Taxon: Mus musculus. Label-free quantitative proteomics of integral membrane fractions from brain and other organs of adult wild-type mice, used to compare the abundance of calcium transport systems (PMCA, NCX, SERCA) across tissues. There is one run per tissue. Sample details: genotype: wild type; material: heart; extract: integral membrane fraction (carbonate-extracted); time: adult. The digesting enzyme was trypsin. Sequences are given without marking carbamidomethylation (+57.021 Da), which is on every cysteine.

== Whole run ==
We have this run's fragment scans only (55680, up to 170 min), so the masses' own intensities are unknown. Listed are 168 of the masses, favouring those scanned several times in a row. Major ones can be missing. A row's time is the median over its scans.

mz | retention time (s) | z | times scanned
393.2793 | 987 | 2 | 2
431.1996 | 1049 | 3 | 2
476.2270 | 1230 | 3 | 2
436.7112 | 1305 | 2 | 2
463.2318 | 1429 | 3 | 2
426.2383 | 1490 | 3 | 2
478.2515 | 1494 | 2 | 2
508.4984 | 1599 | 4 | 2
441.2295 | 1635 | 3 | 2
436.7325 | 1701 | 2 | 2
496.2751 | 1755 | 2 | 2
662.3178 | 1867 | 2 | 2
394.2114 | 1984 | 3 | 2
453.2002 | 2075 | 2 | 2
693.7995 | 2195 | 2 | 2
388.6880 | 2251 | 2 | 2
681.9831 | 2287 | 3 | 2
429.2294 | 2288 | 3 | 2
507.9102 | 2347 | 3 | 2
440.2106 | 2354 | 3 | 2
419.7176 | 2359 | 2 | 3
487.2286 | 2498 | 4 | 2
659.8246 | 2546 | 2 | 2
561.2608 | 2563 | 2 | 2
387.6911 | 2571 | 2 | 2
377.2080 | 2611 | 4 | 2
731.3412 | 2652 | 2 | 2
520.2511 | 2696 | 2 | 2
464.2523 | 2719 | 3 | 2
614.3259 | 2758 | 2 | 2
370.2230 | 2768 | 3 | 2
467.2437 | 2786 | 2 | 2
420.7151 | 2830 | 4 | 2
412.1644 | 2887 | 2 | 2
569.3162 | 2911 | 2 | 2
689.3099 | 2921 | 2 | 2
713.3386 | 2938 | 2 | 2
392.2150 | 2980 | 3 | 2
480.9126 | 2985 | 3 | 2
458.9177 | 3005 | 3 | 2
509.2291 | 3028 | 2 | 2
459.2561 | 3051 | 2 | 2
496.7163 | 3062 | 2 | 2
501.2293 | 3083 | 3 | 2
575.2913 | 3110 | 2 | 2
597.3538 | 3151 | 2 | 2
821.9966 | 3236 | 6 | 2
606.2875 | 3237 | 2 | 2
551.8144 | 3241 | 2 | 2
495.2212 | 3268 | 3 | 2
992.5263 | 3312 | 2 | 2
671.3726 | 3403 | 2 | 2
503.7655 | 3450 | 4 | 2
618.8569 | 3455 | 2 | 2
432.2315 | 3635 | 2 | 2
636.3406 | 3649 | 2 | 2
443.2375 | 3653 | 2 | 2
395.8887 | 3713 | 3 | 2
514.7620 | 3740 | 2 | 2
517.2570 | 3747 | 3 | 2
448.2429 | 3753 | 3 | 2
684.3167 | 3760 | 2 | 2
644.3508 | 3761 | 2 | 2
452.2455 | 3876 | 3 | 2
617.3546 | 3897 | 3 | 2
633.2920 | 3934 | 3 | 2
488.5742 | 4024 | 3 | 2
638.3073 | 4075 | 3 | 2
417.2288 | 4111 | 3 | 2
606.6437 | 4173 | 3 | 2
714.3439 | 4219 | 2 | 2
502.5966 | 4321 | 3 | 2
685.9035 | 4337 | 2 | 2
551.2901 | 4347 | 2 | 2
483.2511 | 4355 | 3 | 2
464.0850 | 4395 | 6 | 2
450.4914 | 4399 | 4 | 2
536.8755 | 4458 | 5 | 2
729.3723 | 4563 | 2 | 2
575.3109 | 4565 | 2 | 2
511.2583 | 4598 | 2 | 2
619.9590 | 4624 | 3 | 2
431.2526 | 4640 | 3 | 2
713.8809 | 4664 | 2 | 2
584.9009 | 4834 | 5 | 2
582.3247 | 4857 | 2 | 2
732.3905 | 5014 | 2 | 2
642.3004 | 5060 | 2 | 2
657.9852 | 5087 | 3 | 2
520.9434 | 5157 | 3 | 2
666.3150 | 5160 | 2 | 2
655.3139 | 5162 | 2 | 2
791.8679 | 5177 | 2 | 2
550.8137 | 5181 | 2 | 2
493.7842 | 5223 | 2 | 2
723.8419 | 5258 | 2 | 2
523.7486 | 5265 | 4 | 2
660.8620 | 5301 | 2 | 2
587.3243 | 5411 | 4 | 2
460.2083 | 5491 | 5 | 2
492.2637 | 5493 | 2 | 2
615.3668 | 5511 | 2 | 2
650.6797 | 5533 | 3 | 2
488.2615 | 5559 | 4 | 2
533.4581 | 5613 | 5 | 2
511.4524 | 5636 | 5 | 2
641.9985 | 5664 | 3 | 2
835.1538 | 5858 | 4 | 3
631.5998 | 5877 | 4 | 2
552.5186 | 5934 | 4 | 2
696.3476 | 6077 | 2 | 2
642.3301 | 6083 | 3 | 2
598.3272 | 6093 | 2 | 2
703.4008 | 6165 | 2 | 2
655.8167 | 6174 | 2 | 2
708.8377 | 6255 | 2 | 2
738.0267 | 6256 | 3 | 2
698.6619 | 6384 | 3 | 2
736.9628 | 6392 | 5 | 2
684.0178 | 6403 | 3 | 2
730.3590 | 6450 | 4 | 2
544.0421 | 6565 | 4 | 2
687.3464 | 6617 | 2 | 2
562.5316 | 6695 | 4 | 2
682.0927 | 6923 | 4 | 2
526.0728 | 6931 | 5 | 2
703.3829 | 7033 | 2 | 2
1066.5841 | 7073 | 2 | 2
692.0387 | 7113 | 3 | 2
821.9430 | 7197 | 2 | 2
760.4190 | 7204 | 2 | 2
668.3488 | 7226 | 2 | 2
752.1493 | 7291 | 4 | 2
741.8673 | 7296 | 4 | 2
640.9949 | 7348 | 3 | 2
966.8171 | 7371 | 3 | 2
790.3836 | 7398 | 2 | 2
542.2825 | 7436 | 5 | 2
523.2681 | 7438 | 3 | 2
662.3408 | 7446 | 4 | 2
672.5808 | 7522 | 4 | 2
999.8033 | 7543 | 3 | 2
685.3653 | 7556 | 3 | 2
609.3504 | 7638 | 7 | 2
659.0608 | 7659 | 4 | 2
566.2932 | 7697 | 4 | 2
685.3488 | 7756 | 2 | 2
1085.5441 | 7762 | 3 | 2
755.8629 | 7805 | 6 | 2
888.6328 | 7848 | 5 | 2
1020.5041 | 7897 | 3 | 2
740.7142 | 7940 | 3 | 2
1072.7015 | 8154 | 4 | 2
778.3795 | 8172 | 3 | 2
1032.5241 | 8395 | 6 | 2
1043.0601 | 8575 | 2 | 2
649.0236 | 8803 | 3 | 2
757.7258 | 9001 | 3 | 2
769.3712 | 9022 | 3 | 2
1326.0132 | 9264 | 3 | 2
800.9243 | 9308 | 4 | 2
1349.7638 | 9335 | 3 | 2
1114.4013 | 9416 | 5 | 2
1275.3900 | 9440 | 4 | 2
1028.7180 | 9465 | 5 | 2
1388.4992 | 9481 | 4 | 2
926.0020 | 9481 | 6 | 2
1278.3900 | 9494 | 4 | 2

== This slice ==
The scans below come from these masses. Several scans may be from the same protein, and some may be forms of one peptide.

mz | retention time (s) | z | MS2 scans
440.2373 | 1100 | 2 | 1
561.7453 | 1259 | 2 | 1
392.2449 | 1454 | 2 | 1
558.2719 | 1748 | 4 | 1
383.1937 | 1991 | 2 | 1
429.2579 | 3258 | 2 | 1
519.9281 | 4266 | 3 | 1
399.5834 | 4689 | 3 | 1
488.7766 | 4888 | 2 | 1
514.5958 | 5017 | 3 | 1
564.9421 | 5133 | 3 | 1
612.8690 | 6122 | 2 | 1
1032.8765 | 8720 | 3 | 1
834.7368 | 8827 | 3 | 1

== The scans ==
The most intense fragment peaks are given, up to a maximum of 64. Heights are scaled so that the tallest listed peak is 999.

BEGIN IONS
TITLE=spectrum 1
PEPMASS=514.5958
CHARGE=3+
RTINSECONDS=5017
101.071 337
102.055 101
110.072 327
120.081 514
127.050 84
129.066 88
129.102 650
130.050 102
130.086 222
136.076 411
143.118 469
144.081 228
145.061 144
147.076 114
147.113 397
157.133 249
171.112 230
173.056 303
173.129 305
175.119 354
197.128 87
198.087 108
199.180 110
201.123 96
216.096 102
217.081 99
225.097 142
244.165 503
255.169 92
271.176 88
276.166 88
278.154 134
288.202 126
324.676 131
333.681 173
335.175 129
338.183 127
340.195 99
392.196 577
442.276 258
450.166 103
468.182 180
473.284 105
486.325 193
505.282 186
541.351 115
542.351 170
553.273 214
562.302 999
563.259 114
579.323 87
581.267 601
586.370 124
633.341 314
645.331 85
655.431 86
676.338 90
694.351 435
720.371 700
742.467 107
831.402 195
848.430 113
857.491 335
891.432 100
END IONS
Peaks accounted for: 147.113 [y1 +K], 278.154 [y2 +M], 335.175 [y3 +G], 392.196 [y4 +G], 505.282 [y5 +L], 562.302 [y6 +G], 633.341 [y7 +A], 720.371 [y8 +S], 848.430 [y9 +Q], 173.056 [b2 +DG], 468.182 [b5 +ASH], 581.267 [b6 +L], 694.351 [b7 +I], 129.102 [y1-18], 130.086 [y1-17], 831.402 [y9-17], 563.259 [b6-18], 676.338 [b7-18], 891.432 [b9-18], 145.061 [a2], 216.096 [a3], 553.273 [a6], 129.066 [int. GA], 143.118 [int. GL-28], 171.112 [int. GL], 225.097 [int. SH], 338.183 [int. SHL], 101.071 [immonium Q], 110.072 [immonium H]
Peptide call: DGASHLIQSAGLGGMK
Est. probability: 0.99
Other possibilities: none
Protein: Solute carrier family 12 member 7 (Slc12a7, Q9WVL3)

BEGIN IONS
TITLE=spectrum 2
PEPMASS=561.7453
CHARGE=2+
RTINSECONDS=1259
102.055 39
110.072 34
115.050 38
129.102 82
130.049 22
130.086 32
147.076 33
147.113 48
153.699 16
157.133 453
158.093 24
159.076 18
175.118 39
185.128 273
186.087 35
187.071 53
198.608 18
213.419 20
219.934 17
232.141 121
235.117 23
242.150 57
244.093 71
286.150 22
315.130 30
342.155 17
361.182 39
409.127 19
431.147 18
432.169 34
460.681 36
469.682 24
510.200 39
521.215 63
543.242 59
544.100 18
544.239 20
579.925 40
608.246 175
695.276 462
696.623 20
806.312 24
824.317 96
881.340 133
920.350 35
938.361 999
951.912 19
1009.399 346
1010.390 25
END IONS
Peaks accounted for: 175.118 [y1 +R], 232.141 [y2 +G], 361.182 [y3 +E], 521.215 [y4 +C], 608.246 [y5 +S], 695.276 [y6 +S], 824.317 [y7 +E], 881.340 [y8 +G], 938.361 [y9 +G], 469.682 [y9^2+], 1009.399 [y10 +A], 185.128 [b2 +LA], 242.150 [b3 +G], 158.093 [y1-17], 806.312 [y7-18], 432.169 [y8-18^2+], 920.350 [y9-18], 460.681 [y9-18^2+], 157.133 [a2], 115.050 [int. GG], 159.076 [int. GE-28], 186.087 [int. AGG], 187.071 [int. GE], 244.093 [int. GGE], 315.130 [int. AGGE], 102.055 [immonium E]
Peptide call: LAGGESSCEGR
Est. probability: 0.99
Other possibilities: none
Protein: Scavenger receptor cysteine-rich type 1 protein M130 (Cd163, Q2VLH6)

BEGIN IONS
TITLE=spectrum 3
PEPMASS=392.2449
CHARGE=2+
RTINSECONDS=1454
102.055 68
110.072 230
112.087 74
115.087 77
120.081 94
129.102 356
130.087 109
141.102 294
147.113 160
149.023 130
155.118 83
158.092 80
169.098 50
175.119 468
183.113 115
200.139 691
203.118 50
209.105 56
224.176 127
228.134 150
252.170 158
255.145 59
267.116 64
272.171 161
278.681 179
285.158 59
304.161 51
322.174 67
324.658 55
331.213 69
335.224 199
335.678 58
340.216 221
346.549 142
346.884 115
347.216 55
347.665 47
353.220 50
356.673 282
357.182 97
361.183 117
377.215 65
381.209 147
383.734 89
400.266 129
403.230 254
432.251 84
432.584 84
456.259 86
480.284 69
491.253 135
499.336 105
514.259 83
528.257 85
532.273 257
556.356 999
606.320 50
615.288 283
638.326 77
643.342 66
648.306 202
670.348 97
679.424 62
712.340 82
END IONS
Peaks accounted for: 175.119 [y1 +R], 272.171 [y2 +P], 400.266 [y3 +K], 499.336 [y4 +V], 556.356 [y5 +G], 278.681 [y5^2+], 335.224 [y6^2+ +L], 228.134 [b2 +NL], 285.158 [b3 +G], 158.092 [y1-17], 255.145 [y2-17], 200.139 [a2], 383.734 [precursor-17^2+], 112.087 [immonium R-17]
Peptide call: NLGVKPR
Est. probability: 0.99
Other possibilities: none
Protein: Alpha-mannosidase 2 (Man2a1, P27046)

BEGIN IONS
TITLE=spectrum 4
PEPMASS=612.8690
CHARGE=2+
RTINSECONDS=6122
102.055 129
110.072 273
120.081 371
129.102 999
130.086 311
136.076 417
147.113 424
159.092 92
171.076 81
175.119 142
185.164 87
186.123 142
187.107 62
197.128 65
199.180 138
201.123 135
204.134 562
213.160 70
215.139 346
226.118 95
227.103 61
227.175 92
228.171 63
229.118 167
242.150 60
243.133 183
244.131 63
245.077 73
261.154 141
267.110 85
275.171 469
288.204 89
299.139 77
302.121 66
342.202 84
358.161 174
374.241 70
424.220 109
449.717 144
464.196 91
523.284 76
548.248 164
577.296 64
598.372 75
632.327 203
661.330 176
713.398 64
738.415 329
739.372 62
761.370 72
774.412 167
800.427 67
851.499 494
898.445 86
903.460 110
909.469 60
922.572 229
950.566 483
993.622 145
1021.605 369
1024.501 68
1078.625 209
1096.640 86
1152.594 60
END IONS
Peaks accounted for: 147.113 [y1 +K], 204.134 [y2 +G], 275.171 [y3 +A], 374.241 [y4 +V], 227.103 [b2 +[Formyl]-TP], 738.415 [b6], 851.499 [b7 +L], 950.566 [b8 +V], 1021.605 [b9 +A], 1078.625 [b10 +G], 129.102 [y1-18], 130.086 [y1-17], 186.123 [y2-18], 187.107 [y2-17], 102.055 [a1], 922.572 [a8], 342.202 [int. ELV]
Peptide call: [Formyl]-TPIRLELVAGK
Est. probability: 0.45
Other possibilities: T[Formyl]PIRLELVAGK, probability 0.30; none of these, probability 0.25
Positional isomers that this scan does not fully resolve.
Protein: CDGSH iron-sulfur domain-containing protein 3, mitochondrial (Cisd3, B1AR13), if the peptide is right

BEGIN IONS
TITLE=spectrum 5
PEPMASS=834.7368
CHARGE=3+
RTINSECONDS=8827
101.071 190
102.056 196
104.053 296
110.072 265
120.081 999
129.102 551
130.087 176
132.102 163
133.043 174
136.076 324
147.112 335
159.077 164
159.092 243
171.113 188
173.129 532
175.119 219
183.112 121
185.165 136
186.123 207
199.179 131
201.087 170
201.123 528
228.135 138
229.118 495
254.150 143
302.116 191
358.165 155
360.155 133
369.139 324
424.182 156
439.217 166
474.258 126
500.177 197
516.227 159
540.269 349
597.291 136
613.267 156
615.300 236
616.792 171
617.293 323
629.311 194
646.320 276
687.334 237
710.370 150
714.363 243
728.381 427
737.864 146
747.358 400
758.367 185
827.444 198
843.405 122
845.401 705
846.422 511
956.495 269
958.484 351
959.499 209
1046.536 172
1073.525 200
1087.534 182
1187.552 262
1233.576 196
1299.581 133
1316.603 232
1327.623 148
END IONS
Peaks accounted for: 147.112 [y1 +K], 439.217 [y3 +YE], 540.269 [y4 +T], 687.334 [y5 +F], 758.367 [y6 +A], 845.401 [y7 +S], 958.484 [y8 +I], 1073.525 [y9 +D], 1187.552 [y10 +N], 1316.603 [y11 +E], 201.123 [b2 +IS], 629.311 [b6], 728.381 [b7 +V], 827.444 [b8 +V], 956.495 [b9 +E], 1087.534 [b10 +M], 129.102 [y1-18], 130.087 [y1-17], 1299.581 [y11-17], 183.112 [b2-18], 254.150 [b3-18], 710.370 [b7-18], 173.129 [a2], 159.077 [int. SA], 201.087 [int. AE], 229.118 [int. EV], 360.155 [int. VEM], 102.056 [immonium E], 104.053 [immonium M], 120.081 [immonium F], 136.076 [immonium Y]
Peptide call: ISAEVEVVEMVENDISAFTYEK
Est. probability: 0.99
Other possibilities: none
Protein: Solute carrier family 12 member 7 (Slc12a7, Q9WVL3)

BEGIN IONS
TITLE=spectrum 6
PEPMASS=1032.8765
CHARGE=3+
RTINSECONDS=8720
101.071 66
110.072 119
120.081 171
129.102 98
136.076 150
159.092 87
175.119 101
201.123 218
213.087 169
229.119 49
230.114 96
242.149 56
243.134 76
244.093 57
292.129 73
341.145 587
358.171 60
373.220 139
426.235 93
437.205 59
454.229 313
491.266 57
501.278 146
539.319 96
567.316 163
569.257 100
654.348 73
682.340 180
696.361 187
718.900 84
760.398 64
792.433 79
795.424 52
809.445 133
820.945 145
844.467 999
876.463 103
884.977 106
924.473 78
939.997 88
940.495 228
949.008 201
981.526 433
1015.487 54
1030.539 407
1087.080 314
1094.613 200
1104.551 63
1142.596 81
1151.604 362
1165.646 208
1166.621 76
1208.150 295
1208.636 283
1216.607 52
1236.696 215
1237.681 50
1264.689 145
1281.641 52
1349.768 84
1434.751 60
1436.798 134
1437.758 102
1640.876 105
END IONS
Peaks accounted for: 175.119 [y1 +R], 373.220 [y3 +PT], 501.278 [y4 +Q], 844.467 [y7 +PFV], 981.526 [y8 +H], 491.266 [y8^2+], 1094.613 [y9 +L], 1165.646 [y10 +A], 1236.696 [y11 +A], 1349.768 [y12 +L], 1436.798 [y13 +S], 718.900 [y13^2+], 792.433 [y14^2+ +F], 1640.876 [y15 +G], 820.945 [y15^2+], 884.977 [y16^2+ +Q], 949.008 [y17^2+ +Q], 1030.539 [y18^2+ +Y], 1087.080 [y19^2+ +L], 1151.604 [y20^2+ +E], 1208.150 [y21^2+ +L], 1264.689 [y22^2+ +L], 1434.751 [y25^2+ +PDQ], 229.119 [b2 +DL], 569.257 [b5 +PDQ], 682.340 [b6 +L], 795.424 [b7 +L], 924.473 [b8 +E], 876.463 [y16-17^2+], 939.997 [y17-18^2+], 940.495 [y17-17^2+], 1142.596 [y20-18^2+], 201.123 [a2], 654.348 [a6], 213.087 [int. PD], 242.149 [int. QL], 243.134 [int. LE], 244.093 [int. DQ], 292.129 [int. YQ], 341.145 [int. PDQ], 426.235 [int. VQPT], 454.229 [int. LPDQ], 567.316 [int. PDQLL], 696.361 [int. PDQLLE], 101.071 [immonium Q], 110.072 [immonium H], 120.081 [immonium F], 136.076 [immonium Y]
Peptide call: DLPDQLLELYQQGFSLAALHPFVQPTR
Est. probability: 0.99
Other possibilities: none
Protein: Raftlin (Rftn1, Q6A0D4)

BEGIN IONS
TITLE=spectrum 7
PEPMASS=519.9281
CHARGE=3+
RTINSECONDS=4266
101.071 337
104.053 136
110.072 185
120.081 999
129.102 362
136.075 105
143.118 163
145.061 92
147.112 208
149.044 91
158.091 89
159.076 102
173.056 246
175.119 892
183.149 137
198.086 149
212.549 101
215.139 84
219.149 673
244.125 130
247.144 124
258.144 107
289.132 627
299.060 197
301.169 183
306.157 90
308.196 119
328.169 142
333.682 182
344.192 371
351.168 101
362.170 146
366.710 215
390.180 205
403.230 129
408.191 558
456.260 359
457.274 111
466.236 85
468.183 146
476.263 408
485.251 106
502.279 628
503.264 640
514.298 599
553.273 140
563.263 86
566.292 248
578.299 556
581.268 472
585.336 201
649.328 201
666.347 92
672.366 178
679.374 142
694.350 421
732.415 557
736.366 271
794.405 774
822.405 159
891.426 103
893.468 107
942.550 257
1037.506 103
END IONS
Relative to scan 1, the neutral mass is about 16.00 Da heavier. Recurring here: that scan's b2, b5, b6, b7 and y1. Shifted by that mass: that scan's y3 to 351.168, y4 to 408.191, y6 to 578.299, y7 to 649.328, y8 to 736.366.
Peaks accounted for: 147.112 [y1 +K], 351.168 [y3 +GM[Oxidation]], 408.191 [y4 +G], 578.299 [y6 +GL], 649.328 [y7 +A], 736.366 [y8 +S], 173.056 [b2 +DG], 468.183 [b5 +ASH], 581.268 [b6 +L], 694.350 [b7 +I], 822.405 [b8 +Q], 1037.506 [b11 +SAG], 129.102 [y1-18], 344.192 [y4-64], 390.180 [y4-18], 457.274 [y5-64], 514.298 [y6-64], 585.336 [y7-64], 672.366 [y8-64], 563.263 [b6-18], 891.426 [b9-18], 145.061 [a2], 553.273 [a6], 101.071 [immonium Q], 104.053 [immonium M], 110.072 [immonium H]
Peptide call: DGASHLIQSAGLGGM[Oxidation]K
Est. probability: 0.99
Other possibilities: none
Protein: Solute carrier family 12 member 7 (Slc12a7, Q9WVL3)
Likely interfering peptide: FVDLYGAQK, charge 2, m/z 520.77; its peaks: 247.144 [b2], 362.170 [b3], 403.230 [y4], 566.292 [y5], 679.374 [y6], 794.405 [y7], 893.468 [y8]

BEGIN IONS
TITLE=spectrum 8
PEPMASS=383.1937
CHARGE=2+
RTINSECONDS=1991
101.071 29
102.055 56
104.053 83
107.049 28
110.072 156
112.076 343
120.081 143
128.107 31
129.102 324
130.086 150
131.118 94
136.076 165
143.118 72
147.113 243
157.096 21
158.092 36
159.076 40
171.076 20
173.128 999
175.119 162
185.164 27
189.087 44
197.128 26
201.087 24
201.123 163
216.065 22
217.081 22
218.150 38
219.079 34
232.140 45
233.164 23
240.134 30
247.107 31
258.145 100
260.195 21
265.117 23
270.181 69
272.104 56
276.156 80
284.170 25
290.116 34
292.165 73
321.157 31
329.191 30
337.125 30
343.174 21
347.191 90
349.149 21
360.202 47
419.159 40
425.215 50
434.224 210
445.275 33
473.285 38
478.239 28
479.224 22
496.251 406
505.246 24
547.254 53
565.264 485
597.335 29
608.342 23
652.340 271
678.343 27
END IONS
Peaks accounted for: 147.113 [y1 +K], 276.156 [y2 +E], 347.191 [y3 +A], 434.224 [y4 +S], 565.264 [y5 +M], 678.343 [y6 +L], 201.123 [b2 +SL], 129.102 [y1-18], 130.086 [y1-17], 258.145 [y2-18], 547.254 [y5-18], 173.128 [a2], 159.076 [int. SA], 201.087 [int. AE], 219.079 [int. MS], 272.104 [int. MSA-18], 290.116 [int. MSA], 419.159 [int. MSAE], 102.055 [immonium E], 104.053 [immonium M]
Peptide call: SLMSAEK
Est. probability: 0.99
Other possibilities: none
Protein: Solute carrier family 12 member 7 (Slc12a7, Q9WVL3)

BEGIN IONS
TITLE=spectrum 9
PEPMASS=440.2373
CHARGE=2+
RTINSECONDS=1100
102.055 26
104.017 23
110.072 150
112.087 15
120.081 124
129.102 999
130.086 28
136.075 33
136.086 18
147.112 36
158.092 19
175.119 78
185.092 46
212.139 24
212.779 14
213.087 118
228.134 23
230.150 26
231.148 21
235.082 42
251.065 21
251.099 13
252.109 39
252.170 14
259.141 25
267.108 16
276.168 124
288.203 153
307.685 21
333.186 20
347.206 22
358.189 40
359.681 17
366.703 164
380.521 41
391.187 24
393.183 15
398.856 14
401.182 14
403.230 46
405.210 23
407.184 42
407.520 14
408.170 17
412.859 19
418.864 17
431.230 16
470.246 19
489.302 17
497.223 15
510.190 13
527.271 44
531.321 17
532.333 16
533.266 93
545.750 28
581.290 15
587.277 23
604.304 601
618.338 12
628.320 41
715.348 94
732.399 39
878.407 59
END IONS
Peaks accounted for: 175.119 [y1 +R], 405.210 [y3 +ET], 533.266 [y4 +Q], 732.399 [y6 +KA], 366.703 [y6^2+], 276.168 [b2 +FK], 347.206 [b3 +A], 604.304 [b5 +QE], 158.092 [y1-17], 358.189 [y6-17^2+], 259.141 [b2-17], 587.277 [b5-17], 431.230 [precursor-18^2+], 102.055 [immonium E], 112.087 [immonium R-17], 120.081 [immonium F]
Peptide call: FKAQETR
Est. probability: 0.99
Other possibilities: none
Protein: CDGSH iron-sulfur domain-containing protein 3, mitochondrial (Cisd3, B1AR13)
Likely interfering peptide: TKPDYSTGHSAR, charge 3, m/z 440.55; its peaks: 230.150 [b2], 333.186 [y3], 470.246 [y4], 715.348 [y7], 878.407 [y8]

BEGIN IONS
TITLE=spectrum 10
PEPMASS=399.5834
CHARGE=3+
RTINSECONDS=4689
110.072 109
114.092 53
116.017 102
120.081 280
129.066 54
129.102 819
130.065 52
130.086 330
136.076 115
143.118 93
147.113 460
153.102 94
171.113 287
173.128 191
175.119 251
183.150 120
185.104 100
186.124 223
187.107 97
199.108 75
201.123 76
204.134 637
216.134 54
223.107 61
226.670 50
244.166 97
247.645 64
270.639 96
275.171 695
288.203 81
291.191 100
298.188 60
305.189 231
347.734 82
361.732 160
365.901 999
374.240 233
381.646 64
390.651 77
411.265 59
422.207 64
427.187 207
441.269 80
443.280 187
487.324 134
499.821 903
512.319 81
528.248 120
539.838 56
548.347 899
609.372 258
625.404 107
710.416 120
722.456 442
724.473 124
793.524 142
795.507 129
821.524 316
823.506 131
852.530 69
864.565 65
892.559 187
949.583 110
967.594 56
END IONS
Peaks accounted for: 147.113 [y1 +K], 204.134 [y2 +G], 275.171 [y3 +A], 374.240 [y4 +V], 487.324 [y5 +L], 244.166 [y5^2+], 443.280 [y8^2+ +RLE], 499.821 [y9^2+ +I], 548.347 [y10^2+ +P], 365.901 [y10^3+], 199.108 [b2 +TP], 291.191 [b5^2+ +IRL], 710.416 [b6 +E], 823.506 [b7 +L], 129.102 [y1-18], 130.086 [y1-17], 186.124 [y2-18], 187.107 [y2-17], 539.838 [y10-17^2+], 171.113 [a2], 795.507 [a7], 129.066 [int. AG], 512.319 [int. IRLE], 609.372 [int. PIRLE], 722.456 [int. PIRLEL]
Peptide call: TPIRLELVAGK
Est. probability: 0.99
Other possibilities: none
Protein: CDGSH iron-sulfur domain-containing protein 3, mitochondrial (Cisd3, B1AR13)

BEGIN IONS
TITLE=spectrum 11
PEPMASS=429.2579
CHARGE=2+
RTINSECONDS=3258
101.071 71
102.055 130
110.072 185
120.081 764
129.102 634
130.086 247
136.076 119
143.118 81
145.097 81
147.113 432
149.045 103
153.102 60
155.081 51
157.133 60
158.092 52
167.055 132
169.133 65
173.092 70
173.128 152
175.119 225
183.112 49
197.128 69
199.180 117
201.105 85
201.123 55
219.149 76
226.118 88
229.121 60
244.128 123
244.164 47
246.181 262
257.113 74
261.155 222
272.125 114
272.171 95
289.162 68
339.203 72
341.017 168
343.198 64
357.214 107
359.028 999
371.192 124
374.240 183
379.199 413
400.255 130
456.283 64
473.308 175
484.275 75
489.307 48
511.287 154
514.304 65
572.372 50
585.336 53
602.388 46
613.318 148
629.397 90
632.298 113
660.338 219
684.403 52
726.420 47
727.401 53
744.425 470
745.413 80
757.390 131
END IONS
Peaks accounted for: 147.113 [y1 +K], 261.155 [y2 +N], 374.240 [y3 +L], 473.308 [y4 +V], 572.372 [y5 +V], 629.397 [y6 +G], 744.425 [y7 +N[Deamidated]], 229.121 [b2 +LN[Deamidated]], 484.275 [b5 +GVV], 129.102 [y1-18], 130.086 [y1-17], 244.128 [y2-17], 357.214 [y3-17], 456.283 [y4-17], 727.401 [y7-17], 201.123 [a2], 272.125 [int. N[Deamidated]GV], 371.192 [int. N[Deamidated]GVV]
Peptide call: LN[Deamidated]GVVLNK
Est. probability: 0.99
Other possibilities: none
Protein: Solute carrier family 12 member 7 (Slc12a7, Q9WVL3)

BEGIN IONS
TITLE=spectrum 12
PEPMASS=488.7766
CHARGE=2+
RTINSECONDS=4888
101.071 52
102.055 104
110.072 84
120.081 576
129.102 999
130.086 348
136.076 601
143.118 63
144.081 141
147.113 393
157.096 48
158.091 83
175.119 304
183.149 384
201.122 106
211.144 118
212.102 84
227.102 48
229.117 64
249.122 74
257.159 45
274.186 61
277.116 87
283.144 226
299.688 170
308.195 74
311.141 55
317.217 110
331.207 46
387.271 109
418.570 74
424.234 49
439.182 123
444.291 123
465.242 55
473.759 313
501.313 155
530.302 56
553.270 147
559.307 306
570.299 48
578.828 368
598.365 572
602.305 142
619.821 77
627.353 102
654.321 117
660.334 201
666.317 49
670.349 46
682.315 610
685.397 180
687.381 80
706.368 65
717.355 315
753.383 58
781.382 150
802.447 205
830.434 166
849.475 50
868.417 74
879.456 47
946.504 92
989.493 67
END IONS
Peaks accounted for: none made
Peptide call: no reliable match

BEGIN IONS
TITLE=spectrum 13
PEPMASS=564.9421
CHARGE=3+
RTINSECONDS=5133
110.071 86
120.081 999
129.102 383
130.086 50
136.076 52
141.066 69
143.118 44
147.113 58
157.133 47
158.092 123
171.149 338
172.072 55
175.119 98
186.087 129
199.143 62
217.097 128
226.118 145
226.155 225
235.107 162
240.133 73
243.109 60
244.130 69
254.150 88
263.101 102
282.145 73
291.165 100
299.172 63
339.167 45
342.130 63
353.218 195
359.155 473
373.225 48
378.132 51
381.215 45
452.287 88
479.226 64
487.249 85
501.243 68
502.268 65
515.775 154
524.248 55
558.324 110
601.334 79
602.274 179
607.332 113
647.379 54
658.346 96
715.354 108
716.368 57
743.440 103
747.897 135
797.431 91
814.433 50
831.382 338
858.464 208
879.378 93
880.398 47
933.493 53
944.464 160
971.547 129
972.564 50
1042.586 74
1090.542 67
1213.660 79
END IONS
Peaks accounted for: 359.155 [y3 +PQS[Formyl]], 487.249 [y4 +K], 244.130 [y4^2+], 602.274 [y5 +D], 715.354 [y6 +I], 814.433 [y7 +V], 1090.542 [y9 +FE], 658.346 [y11^2+ +PK], 263.101 [b2 +FD], 378.132 [b3 +D], 879.378 [b7], 716.368 [b12^2+], 342.130 [y3-17], 235.107 [a2], 373.225 [int. PKF], 502.268 [int. PKFE], 601.334 [int. PKFEV], 120.081 [immonium F]
Peptide call: FDDPKFEVIDKPQS[Formyl]
Est. probability: 0.85
Other possibilities: none of these, probability 0.15
Protein: ATP synthase peripheral stalk subunit F6, mitochondrial (Atp5pf, P97450)

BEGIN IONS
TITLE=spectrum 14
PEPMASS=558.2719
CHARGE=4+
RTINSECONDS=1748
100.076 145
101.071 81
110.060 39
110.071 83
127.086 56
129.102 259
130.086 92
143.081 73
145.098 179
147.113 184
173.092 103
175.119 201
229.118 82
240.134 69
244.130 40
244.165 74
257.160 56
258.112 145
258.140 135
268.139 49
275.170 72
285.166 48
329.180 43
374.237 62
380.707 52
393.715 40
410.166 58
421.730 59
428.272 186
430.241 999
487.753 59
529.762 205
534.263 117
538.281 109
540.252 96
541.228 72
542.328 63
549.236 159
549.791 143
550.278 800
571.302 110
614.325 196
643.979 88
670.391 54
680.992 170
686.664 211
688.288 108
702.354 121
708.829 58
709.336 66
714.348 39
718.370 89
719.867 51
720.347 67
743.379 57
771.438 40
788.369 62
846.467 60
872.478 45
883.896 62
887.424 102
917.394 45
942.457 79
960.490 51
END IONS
Peaks accounted for: 147.113 [y1 +K], 275.170 [y2 +Q], 374.237 [y3 +V], 718.370 [y6 +SEQ], 846.467 [y7 +K], 571.302 [y10^2+ +GTH], 708.829 [y12^2+ +CD], 643.979 [y16^3+], 686.664 [y17^3+ +Q], 720.347 [y18^3+ +T], 173.092 [b2 +AT], 129.102 [y1-18], 130.086 [y1-17], 257.160 [y2-18], 145.098 [a2], 101.071 [immonium Q], 110.071 [immonium H], 709.336 [y12^2+ isotope]
Peptide call: ATQRPPYCDGTHKSEQVQK
Est. probability: 0.99
Other possibilities: none
Protein: CDGSH iron-sulfur domain-containing protein 3, mitochondrial (Cisd3, B1AR13)

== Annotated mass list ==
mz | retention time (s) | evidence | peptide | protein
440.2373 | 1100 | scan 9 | FKAQETR | Cisd3
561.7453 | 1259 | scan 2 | LAGGESSCEGR | Cd163
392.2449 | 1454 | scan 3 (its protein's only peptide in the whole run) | NLGVKPR | Man2a1 (rests on one peptide)
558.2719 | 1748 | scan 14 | ATQRPPYCDGTHKSEQVQK | Cisd3
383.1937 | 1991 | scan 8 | SLMSAEK | Slc12a7
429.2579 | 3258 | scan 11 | LN[Deamidated]GVVLNK | Slc12a7
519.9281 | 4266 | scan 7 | DGASHLIQSAGLGGM[Oxidation]K | Slc12a7
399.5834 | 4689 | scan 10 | TPIRLELVAGK | Cisd3
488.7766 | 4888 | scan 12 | not assigned | -
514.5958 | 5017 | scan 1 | DGASHLIQSAGLGGMK | Slc12a7
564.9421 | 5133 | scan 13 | FDDPKFEVIDKPQS[Formyl] | Atp5pf
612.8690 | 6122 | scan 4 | [Formyl]-TPIRLELVAGK (only a guess) | Cisd3, if the peptide is right
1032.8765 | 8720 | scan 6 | DLPDQLLELYQQGFSLAALHPFVQPTR | Rftn1
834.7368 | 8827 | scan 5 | ISAEVEVVEMVENDISAFTYEK | Slc12a7

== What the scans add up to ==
- Scans 1, 5, 7, 8 and 11: 4 peptides of Solute carrier family 12 member 7 (Slc12a7, Q9WVL3). These scans cover residues 751-757, 772-787, 904-925 and 1023-1030 of its 1083 residues.
- Scans 9, 10 and 14: 3 peptides of CDGSH iron-sulfur domain-containing protein 3, mitochondrial (Cisd3, B1AR13). These scans cover residues 55-65, 97-103 and 112-130 of its 137 residues. Scan 4 may belong here too.